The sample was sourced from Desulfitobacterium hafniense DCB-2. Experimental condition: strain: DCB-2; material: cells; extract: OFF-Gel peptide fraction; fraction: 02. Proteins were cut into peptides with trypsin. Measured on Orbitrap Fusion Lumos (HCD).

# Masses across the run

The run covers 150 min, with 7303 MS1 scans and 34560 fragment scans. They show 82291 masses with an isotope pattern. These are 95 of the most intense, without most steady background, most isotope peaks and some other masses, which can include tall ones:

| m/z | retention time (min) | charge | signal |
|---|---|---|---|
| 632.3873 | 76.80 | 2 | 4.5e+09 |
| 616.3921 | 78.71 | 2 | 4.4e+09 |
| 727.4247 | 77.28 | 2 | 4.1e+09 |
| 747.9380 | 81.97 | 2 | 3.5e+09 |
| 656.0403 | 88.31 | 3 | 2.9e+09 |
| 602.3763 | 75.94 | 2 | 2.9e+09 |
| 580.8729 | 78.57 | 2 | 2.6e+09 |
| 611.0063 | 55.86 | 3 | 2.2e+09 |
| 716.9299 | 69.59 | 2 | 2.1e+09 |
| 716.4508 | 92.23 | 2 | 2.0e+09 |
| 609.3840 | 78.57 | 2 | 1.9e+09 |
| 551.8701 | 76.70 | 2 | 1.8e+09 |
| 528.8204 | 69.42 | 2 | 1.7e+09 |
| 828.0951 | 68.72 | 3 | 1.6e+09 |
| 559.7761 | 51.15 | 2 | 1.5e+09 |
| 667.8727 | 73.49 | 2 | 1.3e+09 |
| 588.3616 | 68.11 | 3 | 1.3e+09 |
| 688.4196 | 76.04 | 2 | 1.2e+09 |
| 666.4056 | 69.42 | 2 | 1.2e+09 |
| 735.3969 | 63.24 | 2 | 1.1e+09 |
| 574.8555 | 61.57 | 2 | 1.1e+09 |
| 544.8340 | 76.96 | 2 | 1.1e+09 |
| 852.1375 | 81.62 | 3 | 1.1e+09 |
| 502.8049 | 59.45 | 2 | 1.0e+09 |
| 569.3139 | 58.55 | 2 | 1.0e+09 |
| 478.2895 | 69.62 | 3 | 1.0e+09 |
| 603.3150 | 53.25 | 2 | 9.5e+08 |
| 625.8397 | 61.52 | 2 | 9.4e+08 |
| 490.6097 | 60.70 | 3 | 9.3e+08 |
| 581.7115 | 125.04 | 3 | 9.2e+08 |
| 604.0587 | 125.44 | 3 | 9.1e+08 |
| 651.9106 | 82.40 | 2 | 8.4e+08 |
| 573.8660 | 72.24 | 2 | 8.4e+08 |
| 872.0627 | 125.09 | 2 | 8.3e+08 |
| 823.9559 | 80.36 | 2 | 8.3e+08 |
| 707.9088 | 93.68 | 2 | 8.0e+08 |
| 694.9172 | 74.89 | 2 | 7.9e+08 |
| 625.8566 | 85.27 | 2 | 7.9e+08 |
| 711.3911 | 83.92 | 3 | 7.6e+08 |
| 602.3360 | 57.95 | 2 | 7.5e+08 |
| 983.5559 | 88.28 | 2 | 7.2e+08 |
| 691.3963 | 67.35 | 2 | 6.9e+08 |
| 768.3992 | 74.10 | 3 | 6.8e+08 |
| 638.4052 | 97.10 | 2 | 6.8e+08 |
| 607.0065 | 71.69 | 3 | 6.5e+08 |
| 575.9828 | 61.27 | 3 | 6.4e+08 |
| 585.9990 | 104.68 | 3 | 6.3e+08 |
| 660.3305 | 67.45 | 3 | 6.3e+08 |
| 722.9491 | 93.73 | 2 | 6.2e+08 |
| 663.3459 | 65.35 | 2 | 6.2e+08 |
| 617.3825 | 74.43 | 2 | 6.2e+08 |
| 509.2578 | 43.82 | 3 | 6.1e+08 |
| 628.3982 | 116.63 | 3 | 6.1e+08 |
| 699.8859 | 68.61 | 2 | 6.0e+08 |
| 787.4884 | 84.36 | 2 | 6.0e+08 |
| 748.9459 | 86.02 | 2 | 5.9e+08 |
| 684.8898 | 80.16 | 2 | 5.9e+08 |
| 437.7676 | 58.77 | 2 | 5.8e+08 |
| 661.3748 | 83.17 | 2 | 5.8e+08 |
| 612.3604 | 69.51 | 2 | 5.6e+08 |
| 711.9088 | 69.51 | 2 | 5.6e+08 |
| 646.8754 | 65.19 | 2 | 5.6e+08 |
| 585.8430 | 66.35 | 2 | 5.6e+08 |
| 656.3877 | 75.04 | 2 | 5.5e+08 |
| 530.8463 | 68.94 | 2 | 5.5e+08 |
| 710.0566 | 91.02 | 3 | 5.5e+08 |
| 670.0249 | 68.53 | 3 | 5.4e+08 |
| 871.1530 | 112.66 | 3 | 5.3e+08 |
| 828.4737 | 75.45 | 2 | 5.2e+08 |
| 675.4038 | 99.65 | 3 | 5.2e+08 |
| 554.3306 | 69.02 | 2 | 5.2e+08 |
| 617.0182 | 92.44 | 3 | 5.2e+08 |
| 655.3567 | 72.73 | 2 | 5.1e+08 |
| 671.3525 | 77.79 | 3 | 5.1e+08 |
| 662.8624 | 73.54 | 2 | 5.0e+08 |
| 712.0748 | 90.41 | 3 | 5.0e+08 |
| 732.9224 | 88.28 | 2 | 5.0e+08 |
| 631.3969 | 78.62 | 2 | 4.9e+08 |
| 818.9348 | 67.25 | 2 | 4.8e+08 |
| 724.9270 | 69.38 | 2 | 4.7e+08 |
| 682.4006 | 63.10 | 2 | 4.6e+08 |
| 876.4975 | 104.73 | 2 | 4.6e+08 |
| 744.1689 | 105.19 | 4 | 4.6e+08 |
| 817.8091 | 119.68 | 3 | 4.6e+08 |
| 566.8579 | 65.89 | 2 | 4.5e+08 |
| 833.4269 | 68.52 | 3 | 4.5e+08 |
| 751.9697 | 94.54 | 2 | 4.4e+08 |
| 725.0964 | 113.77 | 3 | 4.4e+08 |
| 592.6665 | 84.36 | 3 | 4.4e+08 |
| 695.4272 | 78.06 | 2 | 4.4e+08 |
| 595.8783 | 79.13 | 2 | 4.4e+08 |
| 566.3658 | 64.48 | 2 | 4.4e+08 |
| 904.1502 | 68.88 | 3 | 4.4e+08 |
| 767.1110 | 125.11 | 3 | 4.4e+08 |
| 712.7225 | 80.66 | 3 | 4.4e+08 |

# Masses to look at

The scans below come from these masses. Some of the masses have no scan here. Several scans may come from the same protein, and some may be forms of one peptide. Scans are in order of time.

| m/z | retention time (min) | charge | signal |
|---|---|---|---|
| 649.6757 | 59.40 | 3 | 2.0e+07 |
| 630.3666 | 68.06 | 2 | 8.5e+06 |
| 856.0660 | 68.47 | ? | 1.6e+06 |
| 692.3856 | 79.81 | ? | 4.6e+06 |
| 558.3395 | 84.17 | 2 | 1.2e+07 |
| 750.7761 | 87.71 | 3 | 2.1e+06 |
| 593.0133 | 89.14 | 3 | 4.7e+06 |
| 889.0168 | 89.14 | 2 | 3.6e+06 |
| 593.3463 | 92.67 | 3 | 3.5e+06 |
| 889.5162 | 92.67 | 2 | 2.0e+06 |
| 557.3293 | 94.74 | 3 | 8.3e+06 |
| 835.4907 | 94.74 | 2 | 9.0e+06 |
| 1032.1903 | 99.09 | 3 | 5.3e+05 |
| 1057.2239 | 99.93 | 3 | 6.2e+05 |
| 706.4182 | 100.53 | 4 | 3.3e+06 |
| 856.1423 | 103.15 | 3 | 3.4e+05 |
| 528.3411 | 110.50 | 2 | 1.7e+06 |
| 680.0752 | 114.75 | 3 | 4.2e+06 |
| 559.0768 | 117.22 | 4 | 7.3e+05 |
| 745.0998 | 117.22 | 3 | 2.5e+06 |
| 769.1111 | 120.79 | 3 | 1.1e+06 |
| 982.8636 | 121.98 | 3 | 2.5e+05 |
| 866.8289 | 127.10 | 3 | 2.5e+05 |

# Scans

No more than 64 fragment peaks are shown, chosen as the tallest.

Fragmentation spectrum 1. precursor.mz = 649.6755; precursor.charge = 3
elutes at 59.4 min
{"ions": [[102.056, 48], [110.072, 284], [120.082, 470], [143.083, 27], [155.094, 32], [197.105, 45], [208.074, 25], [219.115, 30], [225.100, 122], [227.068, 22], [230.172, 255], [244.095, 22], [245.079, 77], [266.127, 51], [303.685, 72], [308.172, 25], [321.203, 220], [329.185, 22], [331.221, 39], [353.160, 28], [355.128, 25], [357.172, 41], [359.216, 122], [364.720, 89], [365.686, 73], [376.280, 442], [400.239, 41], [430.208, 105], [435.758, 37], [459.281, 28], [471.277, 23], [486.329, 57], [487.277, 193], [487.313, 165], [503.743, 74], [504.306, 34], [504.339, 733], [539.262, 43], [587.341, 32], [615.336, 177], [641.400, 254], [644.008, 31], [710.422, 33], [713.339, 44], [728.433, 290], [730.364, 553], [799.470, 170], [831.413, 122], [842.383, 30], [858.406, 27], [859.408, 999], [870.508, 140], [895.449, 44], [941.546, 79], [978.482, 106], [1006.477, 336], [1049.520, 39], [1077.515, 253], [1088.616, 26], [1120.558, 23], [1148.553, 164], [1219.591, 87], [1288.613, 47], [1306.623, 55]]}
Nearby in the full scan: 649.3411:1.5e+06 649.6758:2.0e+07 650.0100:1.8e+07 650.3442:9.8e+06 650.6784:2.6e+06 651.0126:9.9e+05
Plausible peptides:
1) (+229.16)-EQQDEFAAASHQK(+229.16) [99%]
Source protein: Acetyl-CoA acetyltransferase (Dhaf_4531, B8FWN4)
Peak assignments:
- y1, 376.280
- y2, 504.339
- y3, 641.400
- y3 2+, 321.203
- y4, 728.433
- y4 2+, 364.720
- y5, 799.470
- y5 2+, 400.239
- y6, 870.508
- y6 2+, 435.758
- y7, 941.546
- y7 2+, 471.277
- y8, 1088.616
- b1, 359.216
- b2, 487.277
- b3, 615.336
- b4, 730.364
- b5, 859.408
- b6, 1006.477
- b7, 1077.515
- b8, 1148.553
- b9, 1219.591
- b10, 1306.623
- y2-H2O, 486.329
- y2-NH3, 487.313
- y4-H2O, 710.422
- b4-NH3, 713.339
- b5-NH3, 842.383
- b10-H2O, 1288.613
- a1, 331.221
- a2, 459.281
- a3, 587.341
- a5, 831.413
- a6, 978.482
- a7, 1049.520
- a8, 1120.558
- prec-NH3 3+, 644.008
- internal AA, 143.083
- internal SH-CO, 197.105
- internal FA, 219.115
- internal SH, 225.100
- internal DE-H2O, 227.068
- internal QD, 244.095
- internal DE, 245.079
- internal HQ, 266.127
- internal SHQ, 353.160
- immonium E, 102.056
- immonium H, 110.072
- immonium F, 120.082
- cleaved tag, 230.172

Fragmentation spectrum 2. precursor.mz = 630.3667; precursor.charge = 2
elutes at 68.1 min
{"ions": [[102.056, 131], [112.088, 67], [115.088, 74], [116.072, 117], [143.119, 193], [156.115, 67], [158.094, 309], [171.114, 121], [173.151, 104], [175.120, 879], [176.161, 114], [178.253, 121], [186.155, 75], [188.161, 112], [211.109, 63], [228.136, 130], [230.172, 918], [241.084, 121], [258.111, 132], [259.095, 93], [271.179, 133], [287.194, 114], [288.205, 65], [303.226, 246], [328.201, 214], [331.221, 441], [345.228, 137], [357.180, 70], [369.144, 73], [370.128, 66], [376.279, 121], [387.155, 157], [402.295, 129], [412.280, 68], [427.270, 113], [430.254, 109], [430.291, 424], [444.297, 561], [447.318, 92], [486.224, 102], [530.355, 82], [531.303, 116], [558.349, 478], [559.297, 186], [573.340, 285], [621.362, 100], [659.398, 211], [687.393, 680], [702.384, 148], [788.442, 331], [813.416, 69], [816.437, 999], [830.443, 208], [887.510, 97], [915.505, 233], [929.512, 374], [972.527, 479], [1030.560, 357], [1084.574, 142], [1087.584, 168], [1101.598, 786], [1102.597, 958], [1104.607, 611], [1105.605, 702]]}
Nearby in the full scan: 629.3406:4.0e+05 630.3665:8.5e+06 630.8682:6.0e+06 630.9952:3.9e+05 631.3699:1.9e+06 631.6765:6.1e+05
Plausible peptides:
1) (+229.16)-TVQEEVGLR [99%]
Source protein: Peptidase M42 family protein (Dhaf_2767, B8FX72)
Peak assignments:
- y1, 175.120
- y2, 288.205
- y3, 345.228
- y4, 444.297
- y5, 573.340
- y6, 702.384
- y7, 830.443
- y8, 929.512
- b1, 331.221
- b2, 430.291
- b3, 558.349
- b4, 687.393
- b5, 816.437
- b6, 915.505
- b7, 972.527
- y1-NH3, 158.094
- y2-NH3, 271.179
- y3-NH3, 328.201
- y4-NH3, 427.270
- y7-NH3, 813.416
- b2-H2O, 412.280
- a1, 303.226
- a2, 402.295
- a3, 530.355
- a4, 659.398
- a5, 788.442
- a6, 887.510
- prec-H2O 2+, 621.362
- internal GL-CO, 143.119
- internal GL, 171.114
- internal VQ, 228.136
- internal EE-H2O, 241.084
- internal QE, 258.111
- internal EE, 259.095
- internal VQE, 357.180
- internal QEE-H2O, 369.144
- internal QEE, 387.155
- internal VQEE, 486.224
- immonium E, 102.056
- immonium R-NH3, 112.088
- cleaved tag, 230.172

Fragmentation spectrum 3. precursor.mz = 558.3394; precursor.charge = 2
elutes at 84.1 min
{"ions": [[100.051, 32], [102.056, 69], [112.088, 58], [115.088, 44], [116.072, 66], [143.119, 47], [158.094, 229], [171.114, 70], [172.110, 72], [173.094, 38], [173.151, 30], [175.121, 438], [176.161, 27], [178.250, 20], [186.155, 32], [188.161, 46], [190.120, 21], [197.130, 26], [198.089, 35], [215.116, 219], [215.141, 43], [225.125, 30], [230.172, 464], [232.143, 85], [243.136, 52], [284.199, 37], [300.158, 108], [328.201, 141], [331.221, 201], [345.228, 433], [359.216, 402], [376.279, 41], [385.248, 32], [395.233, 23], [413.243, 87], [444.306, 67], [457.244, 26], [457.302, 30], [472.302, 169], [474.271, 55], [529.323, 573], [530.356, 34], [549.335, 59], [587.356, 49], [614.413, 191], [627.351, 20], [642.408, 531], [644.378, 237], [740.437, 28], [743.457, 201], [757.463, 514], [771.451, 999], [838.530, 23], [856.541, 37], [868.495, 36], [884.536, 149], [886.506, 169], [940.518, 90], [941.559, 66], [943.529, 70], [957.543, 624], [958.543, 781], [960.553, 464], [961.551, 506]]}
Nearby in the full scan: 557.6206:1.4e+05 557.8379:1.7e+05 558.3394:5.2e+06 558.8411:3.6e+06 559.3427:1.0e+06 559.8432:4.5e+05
Plausible peptides:
1) (+229.16)-ELGLELGR [99%]
Source protein: tRNA uridine 5-carboxymethylaminomethyl modification enzyme MnmG (mnmG, B8G0L2)
Peak assignments:
- y1, 175.121
- y2, 232.143
- y3, 345.228
- y4, 474.271
- y5, 587.356
- y6, 644.378
- y7, 757.463
- b1, 359.216
- b2, 472.302
- b3, 529.323
- b4, 642.408
- b5, 771.451
- b6, 884.536
- b7, 941.559
- y1-NH3, 158.094
- y2-NH3, 215.116
- y3-NH3, 328.201
- y4-NH3, 457.244
- y6-NH3, 627.351
- y7-NH3, 740.437
- a1, 331.221
- a2, 444.306
- a4, 614.413
- a5, 743.457
- a6, 856.541
- prec-H2O 2+, 549.335
- internal LG-CO, 143.119
- internal LG, 171.114
- internal LE-CO, 215.141
- internal LE-H2O, 225.125
- internal LE, 243.136
- internal LGL, 284.199
- internal GLE, 300.158
- internal LGLE, 413.243
- immonium E, 102.056
- immonium R-NH3, 112.088
- cleaved tag, 230.172

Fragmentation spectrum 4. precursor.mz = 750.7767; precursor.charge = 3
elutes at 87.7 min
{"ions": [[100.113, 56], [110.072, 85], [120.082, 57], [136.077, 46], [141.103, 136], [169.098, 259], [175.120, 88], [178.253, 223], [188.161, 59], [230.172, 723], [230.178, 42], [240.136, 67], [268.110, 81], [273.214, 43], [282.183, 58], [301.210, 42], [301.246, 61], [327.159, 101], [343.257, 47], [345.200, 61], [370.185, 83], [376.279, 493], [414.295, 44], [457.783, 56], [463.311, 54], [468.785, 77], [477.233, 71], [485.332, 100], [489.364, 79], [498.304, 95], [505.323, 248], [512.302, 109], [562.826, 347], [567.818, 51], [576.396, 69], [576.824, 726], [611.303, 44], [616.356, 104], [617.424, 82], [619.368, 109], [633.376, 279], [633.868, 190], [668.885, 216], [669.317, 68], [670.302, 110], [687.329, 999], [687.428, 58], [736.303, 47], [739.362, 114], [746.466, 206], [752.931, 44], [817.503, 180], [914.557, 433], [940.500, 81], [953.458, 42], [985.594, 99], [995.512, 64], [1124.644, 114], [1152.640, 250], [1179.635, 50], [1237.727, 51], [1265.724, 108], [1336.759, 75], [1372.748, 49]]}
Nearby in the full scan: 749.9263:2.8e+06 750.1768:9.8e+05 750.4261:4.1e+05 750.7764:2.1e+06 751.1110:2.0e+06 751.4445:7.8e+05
Plausible peptides:
1) (+229.16)-DK(+229.16)FSSEIAPALQQ(+0.98)K(+229.16) [99%]
Source protein: Large ribosomal subunit protein uL5 (rplE, B8G1X8)
Peak assignments:
- y1, 376.279
- y2, 505.323
- y3, 633.376
- y4, 746.466
- y5, 817.503
- y6, 914.557
- y6 2+, 457.783
- y7, 985.594
- b1, 345.200
- b4 2+, 468.785
- b5 2+, 512.302
- b6, 1152.640
- b6 2+, 576.824
- b7, 1265.724
- b8, 1336.759
- b8 2+, 668.885
- b10 2+, 752.931
- y3-NH3, 616.356
- b6-H2O 2+, 567.818
- a6, 1124.644
- a7, 1237.727
- internal AP-CO, 141.103
- internal AP, 169.098
- internal APA, 240.136
- internal IAP, 282.183
- immonium F, 120.082
- cleaved tag, 230.172

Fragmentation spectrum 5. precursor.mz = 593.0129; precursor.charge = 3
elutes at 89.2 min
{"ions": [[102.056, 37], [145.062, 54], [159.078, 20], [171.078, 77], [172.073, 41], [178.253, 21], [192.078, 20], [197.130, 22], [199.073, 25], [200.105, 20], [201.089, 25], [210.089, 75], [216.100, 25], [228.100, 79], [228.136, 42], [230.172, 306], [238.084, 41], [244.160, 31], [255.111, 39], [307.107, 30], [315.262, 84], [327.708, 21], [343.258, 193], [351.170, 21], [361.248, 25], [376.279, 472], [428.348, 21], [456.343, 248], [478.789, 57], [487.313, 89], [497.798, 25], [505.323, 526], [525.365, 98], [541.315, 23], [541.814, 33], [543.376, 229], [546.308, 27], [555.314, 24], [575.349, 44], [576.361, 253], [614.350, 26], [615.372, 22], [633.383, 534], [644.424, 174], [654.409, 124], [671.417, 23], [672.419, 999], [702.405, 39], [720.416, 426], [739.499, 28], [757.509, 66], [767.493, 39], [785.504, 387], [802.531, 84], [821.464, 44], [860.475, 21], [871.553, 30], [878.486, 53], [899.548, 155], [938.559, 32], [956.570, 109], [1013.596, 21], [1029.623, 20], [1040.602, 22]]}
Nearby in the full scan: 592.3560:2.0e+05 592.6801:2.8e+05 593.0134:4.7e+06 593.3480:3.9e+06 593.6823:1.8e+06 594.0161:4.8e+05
Plausible peptides:
1) (+229.16)-ILSELNGTSGAEK(+229.16) [99%]
Source protein: Peptidase M42 family protein (Dhaf_2767, B8FX72)
Peak assignments:
- y1, 376.279
- y2, 505.323
- y3, 576.361
- y4, 633.383
- y5, 720.416
- y6, 821.464
- y7, 878.486
- b1, 343.258
- b2, 456.343
- b3, 543.376
- b4, 672.419
- b5, 785.504
- b6, 899.548
- b7, 956.570
- y2-H2O, 487.313
- y2-H2O 2+, 244.160
- y4-H2O, 615.372
- y5-H2O, 702.405
- y7-H2O, 860.475
- b3-H2O, 525.365
- b4-H2O, 654.409
- b5-H2O, 767.493
- b7-H2O, 938.559
- a1, 315.262
- a2, 428.348
- a4, 644.424
- a5, 757.509
- a6, 871.553
- internal SG, 145.062
- internal GT, 159.078
- internal NG, 172.073
- internal AE, 201.089
- internal SGA, 216.100
- internal LN, 228.136
- immonium E, 102.056
- cleaved tag, 230.172

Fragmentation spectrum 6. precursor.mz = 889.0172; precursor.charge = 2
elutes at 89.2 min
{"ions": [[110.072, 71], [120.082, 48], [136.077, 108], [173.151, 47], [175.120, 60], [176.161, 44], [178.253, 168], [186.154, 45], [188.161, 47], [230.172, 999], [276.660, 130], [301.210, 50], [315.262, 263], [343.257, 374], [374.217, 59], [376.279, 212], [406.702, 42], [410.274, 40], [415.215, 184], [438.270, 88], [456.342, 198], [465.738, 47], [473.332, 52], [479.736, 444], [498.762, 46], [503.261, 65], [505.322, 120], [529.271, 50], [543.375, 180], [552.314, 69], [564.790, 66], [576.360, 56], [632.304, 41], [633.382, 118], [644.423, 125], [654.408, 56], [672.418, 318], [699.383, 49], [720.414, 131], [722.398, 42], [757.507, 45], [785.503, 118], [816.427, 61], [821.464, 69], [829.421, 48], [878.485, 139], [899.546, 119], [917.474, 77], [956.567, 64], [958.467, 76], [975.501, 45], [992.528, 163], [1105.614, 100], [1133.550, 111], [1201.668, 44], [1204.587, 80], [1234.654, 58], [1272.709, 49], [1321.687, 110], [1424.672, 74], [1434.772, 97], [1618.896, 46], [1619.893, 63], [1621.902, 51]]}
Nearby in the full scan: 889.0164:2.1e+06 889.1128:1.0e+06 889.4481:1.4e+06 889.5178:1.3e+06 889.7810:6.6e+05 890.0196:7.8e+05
The same neutral mass as scan 5, in a different charge state and at about the same time. Recurring here: that scan's b7, y1, y2, y3, y4, y5, y6 and y7.
Plausible peptides:
1) (+229.16)-ILSELNGTSGAEK(+229.16) [99%]
Source protein: Peptidase M42 family protein (Dhaf_2767, B8FX72)
Peak assignments:
- y1, 376.279
- y2, 505.322
- y3, 576.360
- y4, 633.382
- y5, 720.414
- y6, 821.464
- y7, 878.485
- y8, 992.528
- y9, 1105.614
- y10, 1234.654
- y11, 1321.687
- y12, 1434.772
- b1, 343.257
- b2, 456.342
- b3, 543.375
- b4, 672.418
- b5, 785.503
- b6, 899.546
- b7, 956.567
- b10, 1201.668
- b11, 1272.709
- y8-NH3, 975.501
- b4-H2O, 654.408
- a1, 315.262
- a4, 644.423
- a5, 757.507
- cleaved tag, 230.172

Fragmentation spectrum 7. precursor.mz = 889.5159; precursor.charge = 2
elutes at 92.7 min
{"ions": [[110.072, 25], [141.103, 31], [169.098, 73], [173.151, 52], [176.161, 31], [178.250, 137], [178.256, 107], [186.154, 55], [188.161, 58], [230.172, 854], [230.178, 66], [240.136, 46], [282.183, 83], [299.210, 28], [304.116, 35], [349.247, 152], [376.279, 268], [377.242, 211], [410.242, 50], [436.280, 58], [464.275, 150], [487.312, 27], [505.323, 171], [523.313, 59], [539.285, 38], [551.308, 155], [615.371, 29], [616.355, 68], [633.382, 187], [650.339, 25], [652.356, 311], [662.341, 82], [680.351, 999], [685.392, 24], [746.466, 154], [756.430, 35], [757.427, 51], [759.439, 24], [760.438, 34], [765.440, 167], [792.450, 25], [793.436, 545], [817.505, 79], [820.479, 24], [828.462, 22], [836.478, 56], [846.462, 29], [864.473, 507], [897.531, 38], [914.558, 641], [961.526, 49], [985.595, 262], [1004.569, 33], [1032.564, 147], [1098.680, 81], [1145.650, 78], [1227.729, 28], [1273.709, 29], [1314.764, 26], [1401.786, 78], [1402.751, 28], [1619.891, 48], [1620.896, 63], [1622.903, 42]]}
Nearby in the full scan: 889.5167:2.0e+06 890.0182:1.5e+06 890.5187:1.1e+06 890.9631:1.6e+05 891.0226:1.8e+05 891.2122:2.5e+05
Against scan 4, the neutral mass is about 472.29 Da lighter. Shared peaks include scan 4's y1, y2, y3, y4, y5, y6 and y7. Shifted by that mass: that scan's b6 to 680.351 (b4 here), b7 to 793.436 (b5 here), b8 to 864.473 (b6 here).
Plausible peptides:
1) (+229.16)-FSSEIAPALQQ(+0.98)K(+229.16) [99%]
Source protein: Large ribosomal subunit protein uL5 (rplE, B8G1X8)
Peak assignments:
- y1, 376.279
- y2, 505.323
- y3, 633.382
- y4, 746.466
- y5, 817.505
- y6, 914.558
- y7, 985.595
- y8, 1098.680
- y9, 1227.729
- y10, 1314.764
- y11, 1401.786
- b1, 377.242
- b2, 464.275
- b3, 551.308
- b4, 680.351
- b5, 793.436
- b6, 864.473
- b7, 961.526
- b8, 1032.564
- b9, 1145.650
- b10, 1273.709
- b11, 1402.751
- y2-H2O, 487.312
- y3-H2O, 615.371
- y3-NH3, 616.355
- y6-NH3, 897.531
- b4-H2O, 662.341
- b6-H2O, 846.462
- a1, 349.247
- a2, 436.280
- a3, 523.313
- a4, 652.356
- a5, 765.440
- a6, 836.478
- a8, 1004.569
- internal AP-CO, 141.103
- internal AP, 169.098
- internal APA, 240.136
- internal IAP, 282.183
- internal SSE, 304.116
- internal PALQ, 410.242
- internal PALQQ(+0.98), 539.285
- cleaved tag, 230.172

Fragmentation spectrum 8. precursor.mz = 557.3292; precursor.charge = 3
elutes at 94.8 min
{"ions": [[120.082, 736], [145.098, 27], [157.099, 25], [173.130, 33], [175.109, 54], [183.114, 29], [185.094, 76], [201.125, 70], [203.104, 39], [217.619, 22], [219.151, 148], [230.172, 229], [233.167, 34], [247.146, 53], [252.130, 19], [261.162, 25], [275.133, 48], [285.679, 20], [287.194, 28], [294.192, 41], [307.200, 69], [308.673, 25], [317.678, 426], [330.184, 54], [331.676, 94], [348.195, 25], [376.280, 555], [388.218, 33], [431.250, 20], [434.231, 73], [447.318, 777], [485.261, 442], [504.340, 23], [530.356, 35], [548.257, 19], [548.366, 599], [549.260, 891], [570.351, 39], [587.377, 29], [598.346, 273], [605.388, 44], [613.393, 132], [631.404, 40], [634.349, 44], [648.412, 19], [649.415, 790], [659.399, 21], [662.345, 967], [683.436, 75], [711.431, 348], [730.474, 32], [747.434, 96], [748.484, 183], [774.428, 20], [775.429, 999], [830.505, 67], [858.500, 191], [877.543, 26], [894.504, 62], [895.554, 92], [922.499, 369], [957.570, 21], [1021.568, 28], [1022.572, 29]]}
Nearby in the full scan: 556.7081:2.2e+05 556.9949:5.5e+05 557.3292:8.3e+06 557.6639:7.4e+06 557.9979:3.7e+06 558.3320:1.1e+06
Plausible peptides:
1) (+229.16)-GM(+15.99)DIIFVTTAK(+229.16) [99%]
Source protein: Large ribosomal subunit protein uL5 (rplE, B8G1X8)
Peak assignments:
- y1, 376.280
- y2, 447.318
- y3, 548.366
- y4, 649.415
- y5, 748.484
- y6, 895.554
- b1, 287.194
- b2, 434.231
- b3, 549.260
- b4, 662.345
- b5, 775.429
- b6, 922.499
- b7, 1021.568
- y3-H2O, 530.356
- y4-H2O, 631.404
- y5-H2O, 730.474
- y6-H2O, 877.543
- b3-CH4SO, 485.261
- b4-CH4SO, 598.346
- b5-CH4SO, 711.431
- b6-CH4SO, 858.500
- b7-CH4SO, 957.570
- a4, 634.349
- a5, 747.434
- a6, 894.504
- internal VT-CO, 173.130
- internal TT-CO, 175.109
- internal VT-H2O, 183.114
- internal TT-H2O, 185.094
- internal VT, 201.125
- internal TT, 203.104
- internal FV-CO, 219.151
- internal IF-CO, 233.167
- internal FV, 247.146
- internal IF, 261.162
- internal FVT-H2O, 330.184
- internal FVT, 348.195
- immonium F, 120.082
- cleaved tag, 230.172
- b7 M+1, 1022.572

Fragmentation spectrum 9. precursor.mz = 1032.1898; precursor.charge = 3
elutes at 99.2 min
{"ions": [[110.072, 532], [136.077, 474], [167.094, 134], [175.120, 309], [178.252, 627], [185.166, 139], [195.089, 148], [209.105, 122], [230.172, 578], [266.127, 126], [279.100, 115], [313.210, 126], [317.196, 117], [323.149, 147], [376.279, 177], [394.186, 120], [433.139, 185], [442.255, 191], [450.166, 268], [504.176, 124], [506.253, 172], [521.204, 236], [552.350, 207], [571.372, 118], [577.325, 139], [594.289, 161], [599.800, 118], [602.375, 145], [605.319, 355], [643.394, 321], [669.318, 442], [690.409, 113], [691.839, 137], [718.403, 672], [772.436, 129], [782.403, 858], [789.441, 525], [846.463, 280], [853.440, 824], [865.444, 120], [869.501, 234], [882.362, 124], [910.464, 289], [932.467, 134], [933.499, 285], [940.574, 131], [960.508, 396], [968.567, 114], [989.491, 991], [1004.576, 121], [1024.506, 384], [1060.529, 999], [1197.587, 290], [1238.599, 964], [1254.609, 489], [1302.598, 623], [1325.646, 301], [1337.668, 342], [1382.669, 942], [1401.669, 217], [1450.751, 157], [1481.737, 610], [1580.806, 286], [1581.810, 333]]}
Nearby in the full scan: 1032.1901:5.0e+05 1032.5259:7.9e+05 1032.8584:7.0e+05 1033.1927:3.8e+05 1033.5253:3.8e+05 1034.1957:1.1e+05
Plausible peptides:
1) (+229.16)-M(+15.99)EYLAGNYDVIVVGAGHAGC(+57.02)EAALAAAR [99%]
Source protein: tRNA uridine 5-carboxymethylaminomethyl modification enzyme MnmG (mnmG, B8G0L2)
Peak assignments:
- y1, 175.120
- y3, 317.196
- y7, 643.394
- y8, 772.436
- y9, 932.467
- y10, 989.491
- y11, 1060.529
- y12, 1197.587
- y13, 1254.609
- y14, 1325.646
- y15, 1382.669
- y15 2+, 691.839
- y16, 1481.737
- y17, 1580.806
- b2, 506.253
- b3, 669.318
- b4, 782.403
- b5, 853.440
- b6, 910.464
- b7, 1024.506
- b9, 1302.598
- b10, 1401.669
- b2-CH4SO, 442.255
- b3-CH4SO, 605.319
- b4-CH4SO, 718.403
- b5-CH4SO, 789.441
- b6-CH4SO, 846.463
- b7-CH4SO, 960.508
- b9-CH4SO, 1238.599
- b10-CH4SO, 1337.668
- b11-CH4SO, 1450.751
- internal GH-CO, 167.094
- internal GH, 195.089
- internal HA, 209.105
- internal AGH, 266.127
- internal YD, 279.100
- internal GAGH, 323.149
- internal GNYD, 450.166
- immonium H, 110.072
- immonium Y, 136.077
- cleaved tag, 230.172
- y17 M+1, 1581.810

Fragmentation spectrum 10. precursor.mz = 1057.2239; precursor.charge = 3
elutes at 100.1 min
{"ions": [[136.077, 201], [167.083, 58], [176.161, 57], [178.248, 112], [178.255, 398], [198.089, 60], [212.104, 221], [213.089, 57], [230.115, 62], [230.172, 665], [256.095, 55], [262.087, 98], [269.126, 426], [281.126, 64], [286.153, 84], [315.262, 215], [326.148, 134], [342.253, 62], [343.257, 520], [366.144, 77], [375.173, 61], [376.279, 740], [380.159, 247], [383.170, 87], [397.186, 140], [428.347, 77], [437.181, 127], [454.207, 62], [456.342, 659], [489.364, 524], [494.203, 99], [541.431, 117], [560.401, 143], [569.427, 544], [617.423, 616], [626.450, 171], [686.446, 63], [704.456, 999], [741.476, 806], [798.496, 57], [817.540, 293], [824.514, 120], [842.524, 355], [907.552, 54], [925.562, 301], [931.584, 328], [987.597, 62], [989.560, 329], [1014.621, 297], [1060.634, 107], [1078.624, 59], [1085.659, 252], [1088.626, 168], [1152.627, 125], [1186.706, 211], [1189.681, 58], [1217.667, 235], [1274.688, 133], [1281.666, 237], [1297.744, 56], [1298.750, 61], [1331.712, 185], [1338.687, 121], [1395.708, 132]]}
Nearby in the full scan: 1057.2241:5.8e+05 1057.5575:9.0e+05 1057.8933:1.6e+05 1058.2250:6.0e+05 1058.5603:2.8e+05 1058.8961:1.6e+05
Plausible peptides:
1) (+229.16)-IIIGDTM(+15.99)YEGGPNGQQTAM(+15.99)NLSGALK(+229.16) [99%]
Source protein: tRNA uridine 5-carboxymethylaminomethyl modification enzyme MnmG (mnmG, B8G0L2)
Peak assignments:
- y1, 376.279
- y2, 489.364
- y3, 560.401
- y4, 617.423
- y5, 704.456
- y6, 817.540
- y7, 931.584
- y8, 1078.624
- b1, 343.257
- b2, 456.342
- b3, 569.427
- b4, 626.450
- b5, 741.476
- b6, 842.524
- b7, 989.560
- b8, 1152.627
- b9, 1281.666
- b10, 1338.687
- b11, 1395.708
- y5-H2O, 686.446
- y8-CH4SO, 1014.621
- y9-CH4SO, 1085.659
- y10-CH4SO, 1186.706
- b6-H2O, 824.514
- b7-CH4SO, 925.562
- b8-CH4SO, 1088.626
- b9-CH4SO, 1217.667
- b10-CH4SO, 1274.688
- b11-CH4SO, 1331.712
- a1, 315.262
- a2, 428.347
- a3, 541.431
- internal PN, 212.104
- internal QT, 230.115
- internal M(+15.99)N, 262.087
- internal GPN, 269.126
- internal GGPN, 326.148
- internal M(+15.99)NL, 375.173
- internal PNGQ, 397.186
- immonium Y, 136.077
- cleaved tag, 230.172

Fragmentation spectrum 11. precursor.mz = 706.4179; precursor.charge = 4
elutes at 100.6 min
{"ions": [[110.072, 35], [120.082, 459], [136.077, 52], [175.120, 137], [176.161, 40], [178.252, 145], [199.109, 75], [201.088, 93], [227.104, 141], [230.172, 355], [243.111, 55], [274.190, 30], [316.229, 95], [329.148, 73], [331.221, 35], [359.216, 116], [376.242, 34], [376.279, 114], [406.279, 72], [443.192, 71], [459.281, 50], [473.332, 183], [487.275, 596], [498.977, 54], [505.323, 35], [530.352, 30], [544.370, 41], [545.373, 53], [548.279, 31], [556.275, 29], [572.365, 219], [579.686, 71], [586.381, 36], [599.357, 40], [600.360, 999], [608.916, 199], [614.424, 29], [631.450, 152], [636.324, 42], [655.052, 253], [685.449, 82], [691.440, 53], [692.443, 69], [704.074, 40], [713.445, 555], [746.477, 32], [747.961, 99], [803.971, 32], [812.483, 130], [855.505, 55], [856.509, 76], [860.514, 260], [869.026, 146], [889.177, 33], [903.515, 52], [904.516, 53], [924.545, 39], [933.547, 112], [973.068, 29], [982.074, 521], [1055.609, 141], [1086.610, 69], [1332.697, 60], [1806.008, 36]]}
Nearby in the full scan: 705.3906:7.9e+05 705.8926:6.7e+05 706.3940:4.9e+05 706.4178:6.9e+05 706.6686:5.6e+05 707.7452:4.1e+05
Plausible peptides:
1) (+229.16)-EQLIFPEIEYDK(+229.16)IDK(+229.16)VR [99%]
Source protein: Large ribosomal subunit protein uL5 (rplE, B8G1X8)
Peak assignments:
- y1, 175.120
- y2, 274.190
- y3, 631.450
- y3 2+, 316.229
- y4, 746.477
- y6 2+, 608.916
- y6 3+, 406.279
- y8 2+, 747.961
- y8 3+, 498.977
- y9 2+, 812.483
- y10 2+, 869.026
- y10 3+, 579.686
- y11 2+, 933.547
- y12 2+, 982.074
- y12 3+, 655.052
- y13 2+, 1055.609
- y13 3+, 704.074
- b1, 359.216
- b2, 487.275
- b3, 600.360
- b4, 713.445
- b5, 860.514
- b7, 1086.610
- y3-NH3, 614.424
- y9-NH3 2+, 803.971
- y11-H2O 2+, 924.545
- y12-H2O 2+, 973.068
- a1, 331.221
- a2, 459.281
- a3, 572.365
- a4, 685.449
- internal PE-CO, 199.109
- internal PE, 227.104
- internal DK(+229.16)I, 586.381
- immonium F, 120.082
- immonium Y, 136.077
- cleaved tag, 230.172

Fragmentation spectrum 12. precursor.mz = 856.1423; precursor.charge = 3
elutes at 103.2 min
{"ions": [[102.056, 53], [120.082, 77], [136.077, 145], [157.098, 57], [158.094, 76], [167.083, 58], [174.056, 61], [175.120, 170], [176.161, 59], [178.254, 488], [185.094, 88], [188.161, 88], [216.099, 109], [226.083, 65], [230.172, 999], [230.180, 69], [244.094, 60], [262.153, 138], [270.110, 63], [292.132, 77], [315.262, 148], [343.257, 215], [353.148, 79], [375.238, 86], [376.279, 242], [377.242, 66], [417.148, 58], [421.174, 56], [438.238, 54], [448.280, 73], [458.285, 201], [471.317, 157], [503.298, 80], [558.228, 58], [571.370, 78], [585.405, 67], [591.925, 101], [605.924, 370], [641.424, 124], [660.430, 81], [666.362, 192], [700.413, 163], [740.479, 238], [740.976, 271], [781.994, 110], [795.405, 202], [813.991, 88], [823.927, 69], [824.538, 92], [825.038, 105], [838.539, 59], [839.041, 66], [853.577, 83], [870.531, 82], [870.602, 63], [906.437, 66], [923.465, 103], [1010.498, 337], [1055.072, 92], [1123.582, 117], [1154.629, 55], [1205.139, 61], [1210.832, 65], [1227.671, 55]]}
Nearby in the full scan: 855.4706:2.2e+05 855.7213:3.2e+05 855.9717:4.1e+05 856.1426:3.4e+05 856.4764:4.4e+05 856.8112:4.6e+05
Plausible peptides:
1) (+229.16)-IDIELGW(+31.99)RPTTSFENGIK(+229.16) [35%]
Source protein: dTDP-glucose 4,6-dehydratase (Dhaf_4468, B8FVR9), if the peptide is right
Peak assignments:
- y1, 376.279
- y4, 660.430
- y16 2+, 1055.072
- b1, 343.257
- b2, 458.285
- b3, 571.370
- b4, 700.413
- b8-NH3, 1227.671
- a1, 315.262
- immonium E, 102.056
- immonium F, 120.082
- cleaved tag, 230.172

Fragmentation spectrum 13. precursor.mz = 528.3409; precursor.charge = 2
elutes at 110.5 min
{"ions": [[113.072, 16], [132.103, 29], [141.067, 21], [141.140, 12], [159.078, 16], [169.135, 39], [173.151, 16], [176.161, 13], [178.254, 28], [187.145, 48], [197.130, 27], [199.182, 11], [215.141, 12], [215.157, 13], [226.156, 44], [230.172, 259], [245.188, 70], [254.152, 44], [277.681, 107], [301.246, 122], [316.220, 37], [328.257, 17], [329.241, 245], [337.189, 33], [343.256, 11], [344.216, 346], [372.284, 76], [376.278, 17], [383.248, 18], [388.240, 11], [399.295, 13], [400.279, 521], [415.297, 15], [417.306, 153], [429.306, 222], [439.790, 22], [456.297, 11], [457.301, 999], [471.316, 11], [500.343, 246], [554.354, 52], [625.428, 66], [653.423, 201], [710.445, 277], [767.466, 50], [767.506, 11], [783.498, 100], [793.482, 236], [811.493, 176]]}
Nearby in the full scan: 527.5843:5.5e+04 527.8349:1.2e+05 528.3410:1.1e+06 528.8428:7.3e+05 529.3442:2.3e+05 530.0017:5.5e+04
Plausible peptides: no reliable match

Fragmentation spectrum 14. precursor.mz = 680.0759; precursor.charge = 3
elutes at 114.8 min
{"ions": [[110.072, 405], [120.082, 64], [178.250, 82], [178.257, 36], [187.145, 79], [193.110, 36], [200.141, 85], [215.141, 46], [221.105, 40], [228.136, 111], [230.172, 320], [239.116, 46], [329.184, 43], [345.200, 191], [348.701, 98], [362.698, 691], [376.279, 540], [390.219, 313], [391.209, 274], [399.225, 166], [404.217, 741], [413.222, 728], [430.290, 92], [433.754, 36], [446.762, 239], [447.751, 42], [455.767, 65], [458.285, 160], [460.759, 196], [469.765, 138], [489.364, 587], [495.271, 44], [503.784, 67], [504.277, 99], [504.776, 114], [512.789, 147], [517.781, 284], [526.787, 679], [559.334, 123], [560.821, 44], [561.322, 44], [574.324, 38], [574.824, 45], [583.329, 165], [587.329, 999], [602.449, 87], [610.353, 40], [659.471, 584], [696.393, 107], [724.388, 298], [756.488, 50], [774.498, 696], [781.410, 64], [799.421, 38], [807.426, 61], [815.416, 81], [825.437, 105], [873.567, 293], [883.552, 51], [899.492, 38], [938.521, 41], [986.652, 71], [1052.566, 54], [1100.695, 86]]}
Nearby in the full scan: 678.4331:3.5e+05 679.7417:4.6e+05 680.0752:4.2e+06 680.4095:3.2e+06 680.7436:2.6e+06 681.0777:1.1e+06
Plausible peptides:
1) (+229.16)-DIEHTLNLVDGILK(+229.16) [99%]
Source protein: Peptidase M42 family protein (Dhaf_2767, B8FX72)
Peak assignments:
- y1, 376.279
- y2, 489.364
- y3, 602.449
- y4, 659.471
- y5, 774.498
- y6, 873.567
- y7, 986.652
- y8, 1100.695
- b1, 345.200
- b2, 458.285
- b3, 587.329
- b4, 724.388
- b4 2+, 362.698
- b5, 825.437
- b5 2+, 413.222
- b6, 938.521
- b6 2+, 469.765
- b7, 1052.566
- b7 2+, 526.787
- b8 2+, 583.329
- y5-H2O, 756.488
- b5-H2O, 807.426
- b5-H2O 2+, 404.217
- b6-H2O 2+, 460.759
- b7-H2O 2+, 517.781
- b8-H2O 2+, 574.324
- a2, 430.290
- a3, 559.334
- a4, 696.393
- internal TL-CO, 187.145
- internal LN-CO, 200.141
- internal TL, 215.141
- internal HT-H2O, 221.105
- internal LN, 228.136
- internal HT, 239.116
- internal TLN, 329.184
- internal DGIL, 399.225
- immonium H, 110.072
- cleaved tag, 230.172
- b8-H2O 2+ M+1, 574.824

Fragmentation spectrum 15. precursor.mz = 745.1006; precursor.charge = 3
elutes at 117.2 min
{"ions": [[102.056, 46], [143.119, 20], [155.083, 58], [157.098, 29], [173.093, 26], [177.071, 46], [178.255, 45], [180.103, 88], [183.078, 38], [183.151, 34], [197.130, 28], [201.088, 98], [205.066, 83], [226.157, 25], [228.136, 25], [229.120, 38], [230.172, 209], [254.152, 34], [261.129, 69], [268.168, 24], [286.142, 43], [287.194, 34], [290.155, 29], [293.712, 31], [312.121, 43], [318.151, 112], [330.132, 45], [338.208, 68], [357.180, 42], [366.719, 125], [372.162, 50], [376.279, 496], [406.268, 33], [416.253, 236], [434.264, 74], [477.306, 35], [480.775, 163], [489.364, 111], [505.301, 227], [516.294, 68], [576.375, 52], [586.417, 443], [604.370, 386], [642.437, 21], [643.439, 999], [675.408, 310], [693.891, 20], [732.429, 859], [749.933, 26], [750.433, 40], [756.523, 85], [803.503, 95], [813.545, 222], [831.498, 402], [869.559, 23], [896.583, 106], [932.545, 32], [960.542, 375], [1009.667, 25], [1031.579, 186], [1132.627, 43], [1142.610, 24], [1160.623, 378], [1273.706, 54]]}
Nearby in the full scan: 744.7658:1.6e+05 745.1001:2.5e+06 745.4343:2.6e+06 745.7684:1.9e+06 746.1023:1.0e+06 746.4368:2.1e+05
Plausible peptides:
1) (+229.16)-GFAVAGVEAELM(+15.99)GIGPIK(+229.16) [99%]
Source protein: Acetyl-CoA acetyltransferase (Dhaf_4531, B8FWN4)
Peak assignments:
- y1, 376.279
- y2, 489.364
- y3, 586.417
- y3 2+, 293.712
- y4, 643.439
- y5, 756.523
- y6, 813.545
- b1, 287.194
- b2, 434.264
- b3, 505.301
- b4, 604.370
- b5, 675.408
- b6, 732.429
- b7, 831.498
- b8, 960.542
- b9, 1031.579
- b10, 1160.623
- b11, 1273.706
- y7-CH4SO, 896.583
- y8-CH4SO, 1009.667
- b2-H2O, 416.253
- b10-H2O, 1142.610
- a2, 406.268
- a3, 477.306
- a4, 576.375
- a7, 803.503
- a8, 932.545
- a10, 1132.627
- internal GP, 155.083
- internal GV, 157.098
- internal EA-CO, 173.093
- internal M(+15.99)G-CO, 177.071
- internal EA-H2O, 183.078
- internal EA, 201.088
- internal M(+15.99)G, 205.066
- internal VAG, 228.136
- internal VE, 229.120
- internal LM(+15.99), 261.129
- internal IGP, 268.168
- internal GVE, 286.142
- internal EAE-H2O, 312.121
- internal LM(+15.99)G, 318.151
- internal EAE, 330.132
- internal AGVE, 357.180
- immonium E, 102.056
- cleaved tag, 230.172

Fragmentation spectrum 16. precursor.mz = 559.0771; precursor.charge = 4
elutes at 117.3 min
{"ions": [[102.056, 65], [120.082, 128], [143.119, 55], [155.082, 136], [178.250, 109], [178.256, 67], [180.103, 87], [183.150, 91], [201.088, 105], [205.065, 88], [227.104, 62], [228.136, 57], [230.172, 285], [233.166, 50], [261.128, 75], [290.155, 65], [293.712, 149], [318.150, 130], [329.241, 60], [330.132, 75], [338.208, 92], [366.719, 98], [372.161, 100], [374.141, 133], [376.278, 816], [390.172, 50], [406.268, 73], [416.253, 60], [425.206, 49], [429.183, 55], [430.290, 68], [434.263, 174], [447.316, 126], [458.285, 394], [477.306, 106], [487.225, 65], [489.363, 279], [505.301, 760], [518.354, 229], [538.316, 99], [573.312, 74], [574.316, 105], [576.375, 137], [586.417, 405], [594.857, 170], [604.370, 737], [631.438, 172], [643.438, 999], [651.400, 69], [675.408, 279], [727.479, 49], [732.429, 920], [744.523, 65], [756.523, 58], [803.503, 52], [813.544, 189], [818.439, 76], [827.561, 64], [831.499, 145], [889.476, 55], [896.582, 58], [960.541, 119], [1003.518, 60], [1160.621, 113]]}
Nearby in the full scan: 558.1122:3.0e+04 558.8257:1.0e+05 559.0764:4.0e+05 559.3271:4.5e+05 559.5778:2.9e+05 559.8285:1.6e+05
Same neutral mass as scan 15, at another charge and at about the same time. Recurring here: scan 15's b10, y1, y2, y3, y3 2+, y4, y5 and y6.
Plausible peptides:
1) (+229.16)-GFAVAGVEAELM(+15.99)GIGPIK(+229.16) [99%]
Source protein: Acetyl-CoA acetyltransferase (Dhaf_4531, B8FWN4)
Peak assignments:
- y1, 376.278
- y2, 489.363
- y3, 586.417
- y3 2+, 293.712
- y4, 643.438
- y5, 756.523
- y6, 813.544
- b2, 434.263
- b3, 505.301
- b4, 604.370
- b5, 675.408
- b6, 732.429
- b7, 831.499
- b8, 960.541
- b10, 1160.621
- y7-CH4SO, 896.582
- b2-H2O, 416.253
- a2, 406.268
- a3, 477.306
- a4, 576.375
- a7, 803.503
- internal GP, 155.082
- internal EA, 201.088
- internal M(+15.99)G, 205.065
- internal VAG, 228.136
- internal LM(+15.99), 261.128
- internal LM(+15.99)G, 318.150
- internal EAE, 330.132
- internal ELM(+15.99)-H2O, 372.161
- internal ELM(+15.99), 390.172
- immonium E, 102.056
- immonium F, 120.082
- cleaved tag, 230.172

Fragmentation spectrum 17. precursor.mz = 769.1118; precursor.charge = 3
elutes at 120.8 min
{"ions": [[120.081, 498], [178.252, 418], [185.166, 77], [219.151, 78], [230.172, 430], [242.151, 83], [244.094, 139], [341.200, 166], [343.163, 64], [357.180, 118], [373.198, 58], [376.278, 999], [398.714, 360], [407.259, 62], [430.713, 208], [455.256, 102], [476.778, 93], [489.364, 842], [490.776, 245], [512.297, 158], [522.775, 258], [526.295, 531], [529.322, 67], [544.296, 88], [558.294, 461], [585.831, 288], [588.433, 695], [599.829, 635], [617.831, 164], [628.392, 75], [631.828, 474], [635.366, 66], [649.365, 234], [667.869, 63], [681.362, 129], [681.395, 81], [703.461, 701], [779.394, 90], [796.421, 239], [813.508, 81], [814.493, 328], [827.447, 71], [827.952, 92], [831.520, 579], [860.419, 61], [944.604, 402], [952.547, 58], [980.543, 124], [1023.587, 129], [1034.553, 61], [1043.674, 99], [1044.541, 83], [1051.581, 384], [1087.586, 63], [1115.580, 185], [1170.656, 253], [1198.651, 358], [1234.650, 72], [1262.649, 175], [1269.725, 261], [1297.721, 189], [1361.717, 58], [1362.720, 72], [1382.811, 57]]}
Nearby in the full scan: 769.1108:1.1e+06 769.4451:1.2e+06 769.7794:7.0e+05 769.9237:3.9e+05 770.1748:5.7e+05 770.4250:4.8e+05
Plausible peptides:
1) (+229.16)-M(+15.99)RPDDLAAFVIQDVLK(+229.16) [90%]
2) (+229.16)-MRP(+15.99)DDLAAFVIQDVLK(+229.16) [5%]
These differ only in where the modification sits.
Source protein: Acetyl-CoA acetyltransferase (Dhaf_4531, B8FWN4)
Peak assignments (first sequence):
- y1, 376.278
- y2, 489.364
- y3, 588.433
- y4, 703.461
- y5, 831.520
- y6, 944.604
- y7, 1043.674
- b4 2+, 373.198
- b5, 860.419
- b5 2+, 430.713
- b7, 1044.541
- b7 2+, 522.775
- b8, 1115.580
- b8 2+, 558.294
- b9, 1262.649
- b9 2+, 631.828
- b10, 1361.717
- b10 2+, 681.362
- y5-H2O, 813.508
- y5-NH3, 814.493
- y5-H2O 2+, 407.259
- b4-CH4SO, 681.395
- b5-CH4SO, 796.421
- b7-CH4SO, 980.543
- b8-CH4SO, 1051.581
- b9-CH4SO, 1198.651
- b10-CH4SO, 1297.721
- a8, 1087.586
- a9, 1234.650
- internal IQ, 242.151
- internal QD, 244.094
- internal QDV, 343.163
- internal IQD, 357.180
- immonium F, 120.081
- cleaved tag, 230.172
- b10 M+1, 1362.720

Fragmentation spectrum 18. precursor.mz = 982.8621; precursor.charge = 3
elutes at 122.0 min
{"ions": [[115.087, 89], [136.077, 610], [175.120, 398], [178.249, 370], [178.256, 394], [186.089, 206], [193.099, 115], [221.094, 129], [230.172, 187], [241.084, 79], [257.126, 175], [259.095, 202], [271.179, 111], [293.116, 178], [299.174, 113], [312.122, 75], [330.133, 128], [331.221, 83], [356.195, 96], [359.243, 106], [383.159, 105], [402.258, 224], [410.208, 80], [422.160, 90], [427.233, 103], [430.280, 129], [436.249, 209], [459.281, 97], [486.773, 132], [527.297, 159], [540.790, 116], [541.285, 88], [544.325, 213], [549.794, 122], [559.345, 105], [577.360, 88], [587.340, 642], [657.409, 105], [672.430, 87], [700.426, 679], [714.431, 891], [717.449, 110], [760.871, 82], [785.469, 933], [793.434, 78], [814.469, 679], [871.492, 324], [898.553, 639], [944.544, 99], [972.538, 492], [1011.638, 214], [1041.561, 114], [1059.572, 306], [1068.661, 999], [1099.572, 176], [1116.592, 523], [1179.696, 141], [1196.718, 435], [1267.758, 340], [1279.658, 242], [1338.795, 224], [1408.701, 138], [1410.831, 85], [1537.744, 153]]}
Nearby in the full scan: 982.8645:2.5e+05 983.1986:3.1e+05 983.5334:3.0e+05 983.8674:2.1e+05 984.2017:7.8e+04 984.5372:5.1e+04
Plausible peptides:
1) (+229.16)-TAGQLNGTSGYEEAAAQGLLAGINAALR [99%]
Source protein: tRNA uridine 5-carboxymethylaminomethyl modification enzyme MnmG (mnmG, B8G0L2)
Peak assignments:
- y1, 175.120
- y3, 359.243
- y4, 430.280
- y5, 544.325
- y6, 657.409
- y7, 714.431
- y8, 785.469
- y9, 898.553
- y10, 1011.638
- y11, 1068.661
- y12, 1196.718
- y13, 1267.758
- y14, 1338.795
- b1, 331.221
- b2, 402.258
- b3, 459.281
- b4, 587.340
- b5, 700.426
- b6, 814.469
- b7, 871.492
- b8, 972.538
- b9, 1059.572
- b10, 1116.592
- b11, 1279.658
- b12, 1408.701
- b13, 1537.744
- y2-NH3, 271.179
- y5-NH3, 527.297
- y12-NH3, 1179.696
- b9-H2O, 1041.561
- b10-NH3, 1099.572
- a4, 559.345
- a5, 672.430
- a8, 944.544
- internal GQ, 186.089
- internal GY-CO, 193.099
- internal GY, 221.094
- internal EE-H2O, 241.084
- internal AGQ, 257.126
- internal EE, 259.095
- internal YE, 293.116
- internal GQL, 299.174
- internal EEA-H2O, 312.122
- internal EEA, 330.133
- internal QLN, 356.195
- internal YEE, 422.160
- immonium Y, 136.077
- cleaved tag, 230.172

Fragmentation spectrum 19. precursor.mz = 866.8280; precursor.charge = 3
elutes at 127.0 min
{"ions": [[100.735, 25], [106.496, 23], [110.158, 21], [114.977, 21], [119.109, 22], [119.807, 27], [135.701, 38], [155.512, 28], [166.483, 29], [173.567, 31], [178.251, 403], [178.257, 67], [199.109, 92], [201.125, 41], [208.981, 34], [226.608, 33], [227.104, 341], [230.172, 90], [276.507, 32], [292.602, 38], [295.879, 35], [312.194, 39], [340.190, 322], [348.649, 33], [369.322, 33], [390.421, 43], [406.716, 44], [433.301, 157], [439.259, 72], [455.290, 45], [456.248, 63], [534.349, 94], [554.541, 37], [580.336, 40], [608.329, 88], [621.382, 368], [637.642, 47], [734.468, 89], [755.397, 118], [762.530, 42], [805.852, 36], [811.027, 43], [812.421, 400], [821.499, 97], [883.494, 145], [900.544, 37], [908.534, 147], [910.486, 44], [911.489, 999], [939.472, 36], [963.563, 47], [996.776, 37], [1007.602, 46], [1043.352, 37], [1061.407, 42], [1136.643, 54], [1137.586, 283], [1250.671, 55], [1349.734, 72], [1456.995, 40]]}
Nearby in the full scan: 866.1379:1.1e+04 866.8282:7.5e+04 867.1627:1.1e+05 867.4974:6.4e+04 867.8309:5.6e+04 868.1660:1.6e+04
Plausible peptides:
1) (+229.16)-GTGYFGVPELVIEVSSISTGK(+229.16) [99%]
Source protein: Putative restriction endonuclease domain-containing protein (Dhaf_3913, B8FSE0)
Peak assignments:
- y2, 433.301
- y3, 534.349
- y4, 621.382
- y5, 734.468
- y6, 821.499
- y7, 908.534
- y8, 1007.602
- y9, 1136.643
- b4, 608.329
- b5, 755.397
- b6, 812.421
- b7, 911.489
- b9, 1137.586
- b10, 1250.671
- b11, 1349.734
- a4, 580.336
- a7, 883.494
- internal PE-CO, 199.109
- internal SI, 201.125
- internal PE, 227.104
- internal PEL, 340.190
- internal VPEL, 439.259
- internal ELVI, 455.290
- cleaved tag, 230.172

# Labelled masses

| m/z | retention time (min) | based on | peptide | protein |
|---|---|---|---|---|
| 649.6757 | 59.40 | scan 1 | (+229.16)-EQQDEFAAASHQK(+229.16) | Acetyl-CoA acetyltransferase (B8FWN4) |
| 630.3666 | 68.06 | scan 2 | (+229.16)-TVQEEVGLR | Peptidase M42 family protein (B8FX72) |
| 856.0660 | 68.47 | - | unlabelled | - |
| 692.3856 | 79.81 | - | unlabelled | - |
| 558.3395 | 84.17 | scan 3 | (+229.16)-ELGLELGR | mnmG |
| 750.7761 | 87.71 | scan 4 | (+229.16)-DK(+229.16)FSSEIAPALQQ(+0.98)K(+229.16) | rplE |
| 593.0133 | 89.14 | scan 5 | (+229.16)-ILSELNGTSGAEK(+229.16) | Peptidase M42 family protein (B8FX72) |
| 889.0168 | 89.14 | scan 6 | (+229.16)-ILSELNGTSGAEK(+229.16) | Peptidase M42 family protein (B8FX72) |
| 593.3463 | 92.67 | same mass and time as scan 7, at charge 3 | (+229.16)-FSSEIAPALQQ(+0.98)K(+229.16) | rplE |
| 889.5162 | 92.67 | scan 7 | (+229.16)-FSSEIAPALQQ(+0.98)K(+229.16) | rplE |
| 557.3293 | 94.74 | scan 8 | (+229.16)-GM(+15.99)DIIFVTTAK(+229.16) | rplE |
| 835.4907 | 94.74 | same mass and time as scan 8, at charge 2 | (+229.16)-GM(+15.99)DIIFVTTAK(+229.16) | rplE |
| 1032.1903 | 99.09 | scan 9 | (+229.16)-M(+15.99)EYLAGNYDVIVVGAGHAGC(+57.02)EAALAAAR | mnmG |
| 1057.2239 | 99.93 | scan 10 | (+229.16)-IIIGDTM(+15.99)YEGGPNGQQTAM(+15.99)NLSGALK(+229.16) | mnmG |
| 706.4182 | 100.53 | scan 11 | (+229.16)-EQLIFPEIEYDK(+229.16)IDK(+229.16)VR | rplE |
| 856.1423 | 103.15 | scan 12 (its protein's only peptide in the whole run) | (+229.16)-IDIELGW(+31.99)RPTTSFENGIK(+229.16) (only a guess) | dTDP-glucose 4,6-dehydratase (B8FVR9), if the peptide is right (rests on one peptide) |
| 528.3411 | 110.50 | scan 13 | unlabelled | - |
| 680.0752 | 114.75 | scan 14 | (+229.16)-DIEHTLNLVDGILK(+229.16) | Peptidase M42 family protein (B8FX72) |
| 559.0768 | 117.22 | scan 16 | (+229.16)-GFAVAGVEAELM(+15.99)GIGPIK(+229.16) | Acetyl-CoA acetyltransferase (B8FWN4) |
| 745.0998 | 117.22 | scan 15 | (+229.16)-GFAVAGVEAELM(+15.99)GIGPIK(+229.16) | Acetyl-CoA acetyltransferase (B8FWN4) |
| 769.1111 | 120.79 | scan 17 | (+229.16)-M(+15.99)RPDDLAAFVIQDVLK(+229.16) (site uncertain) | Acetyl-CoA acetyltransferase (B8FWN4) |
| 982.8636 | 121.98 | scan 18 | (+229.16)-TAGQLNGTSGYEEAAAQGLLAGINAALR | mnmG |
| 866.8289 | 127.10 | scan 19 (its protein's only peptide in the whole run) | (+229.16)-GTGYFGVPELVIEVSSISTGK(+229.16) | Putative restriction endonuclease domain-containing protein (B8FSE0) (rests on one peptide) |

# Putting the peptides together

- Scans 1, 15, 16 and 17: 3 peptides of Acetyl-CoA acetyltransferase (Dhaf_4531, B8FWN4). These scans cover residues 25-40, 164-176 and 269-286 of its 384 residues.
- Scans 2, 5, 6 and 14: 3 peptides of Peptidase M42 family protein (Dhaf_2767, B8FX72). These scans cover residues 5-17, 193-201 and 317-330 of its 339 residues.
- Scans 3, 9, 10 and 18: 4 peptides of tRNA uridine 5-carboxymethylaminomethyl modification enzyme MnmG (mnmG, B8G0L2). These scans cover residues 1-28, 164-197 and 373-400 of its 637 residues.
- Scans 4, 7, 8 and 11: 4 peptides of Large ribosomal subunit protein uL5 (rplE, B8G1X8). These scans cover residues 6-19 and 134-161 of its 179 residues.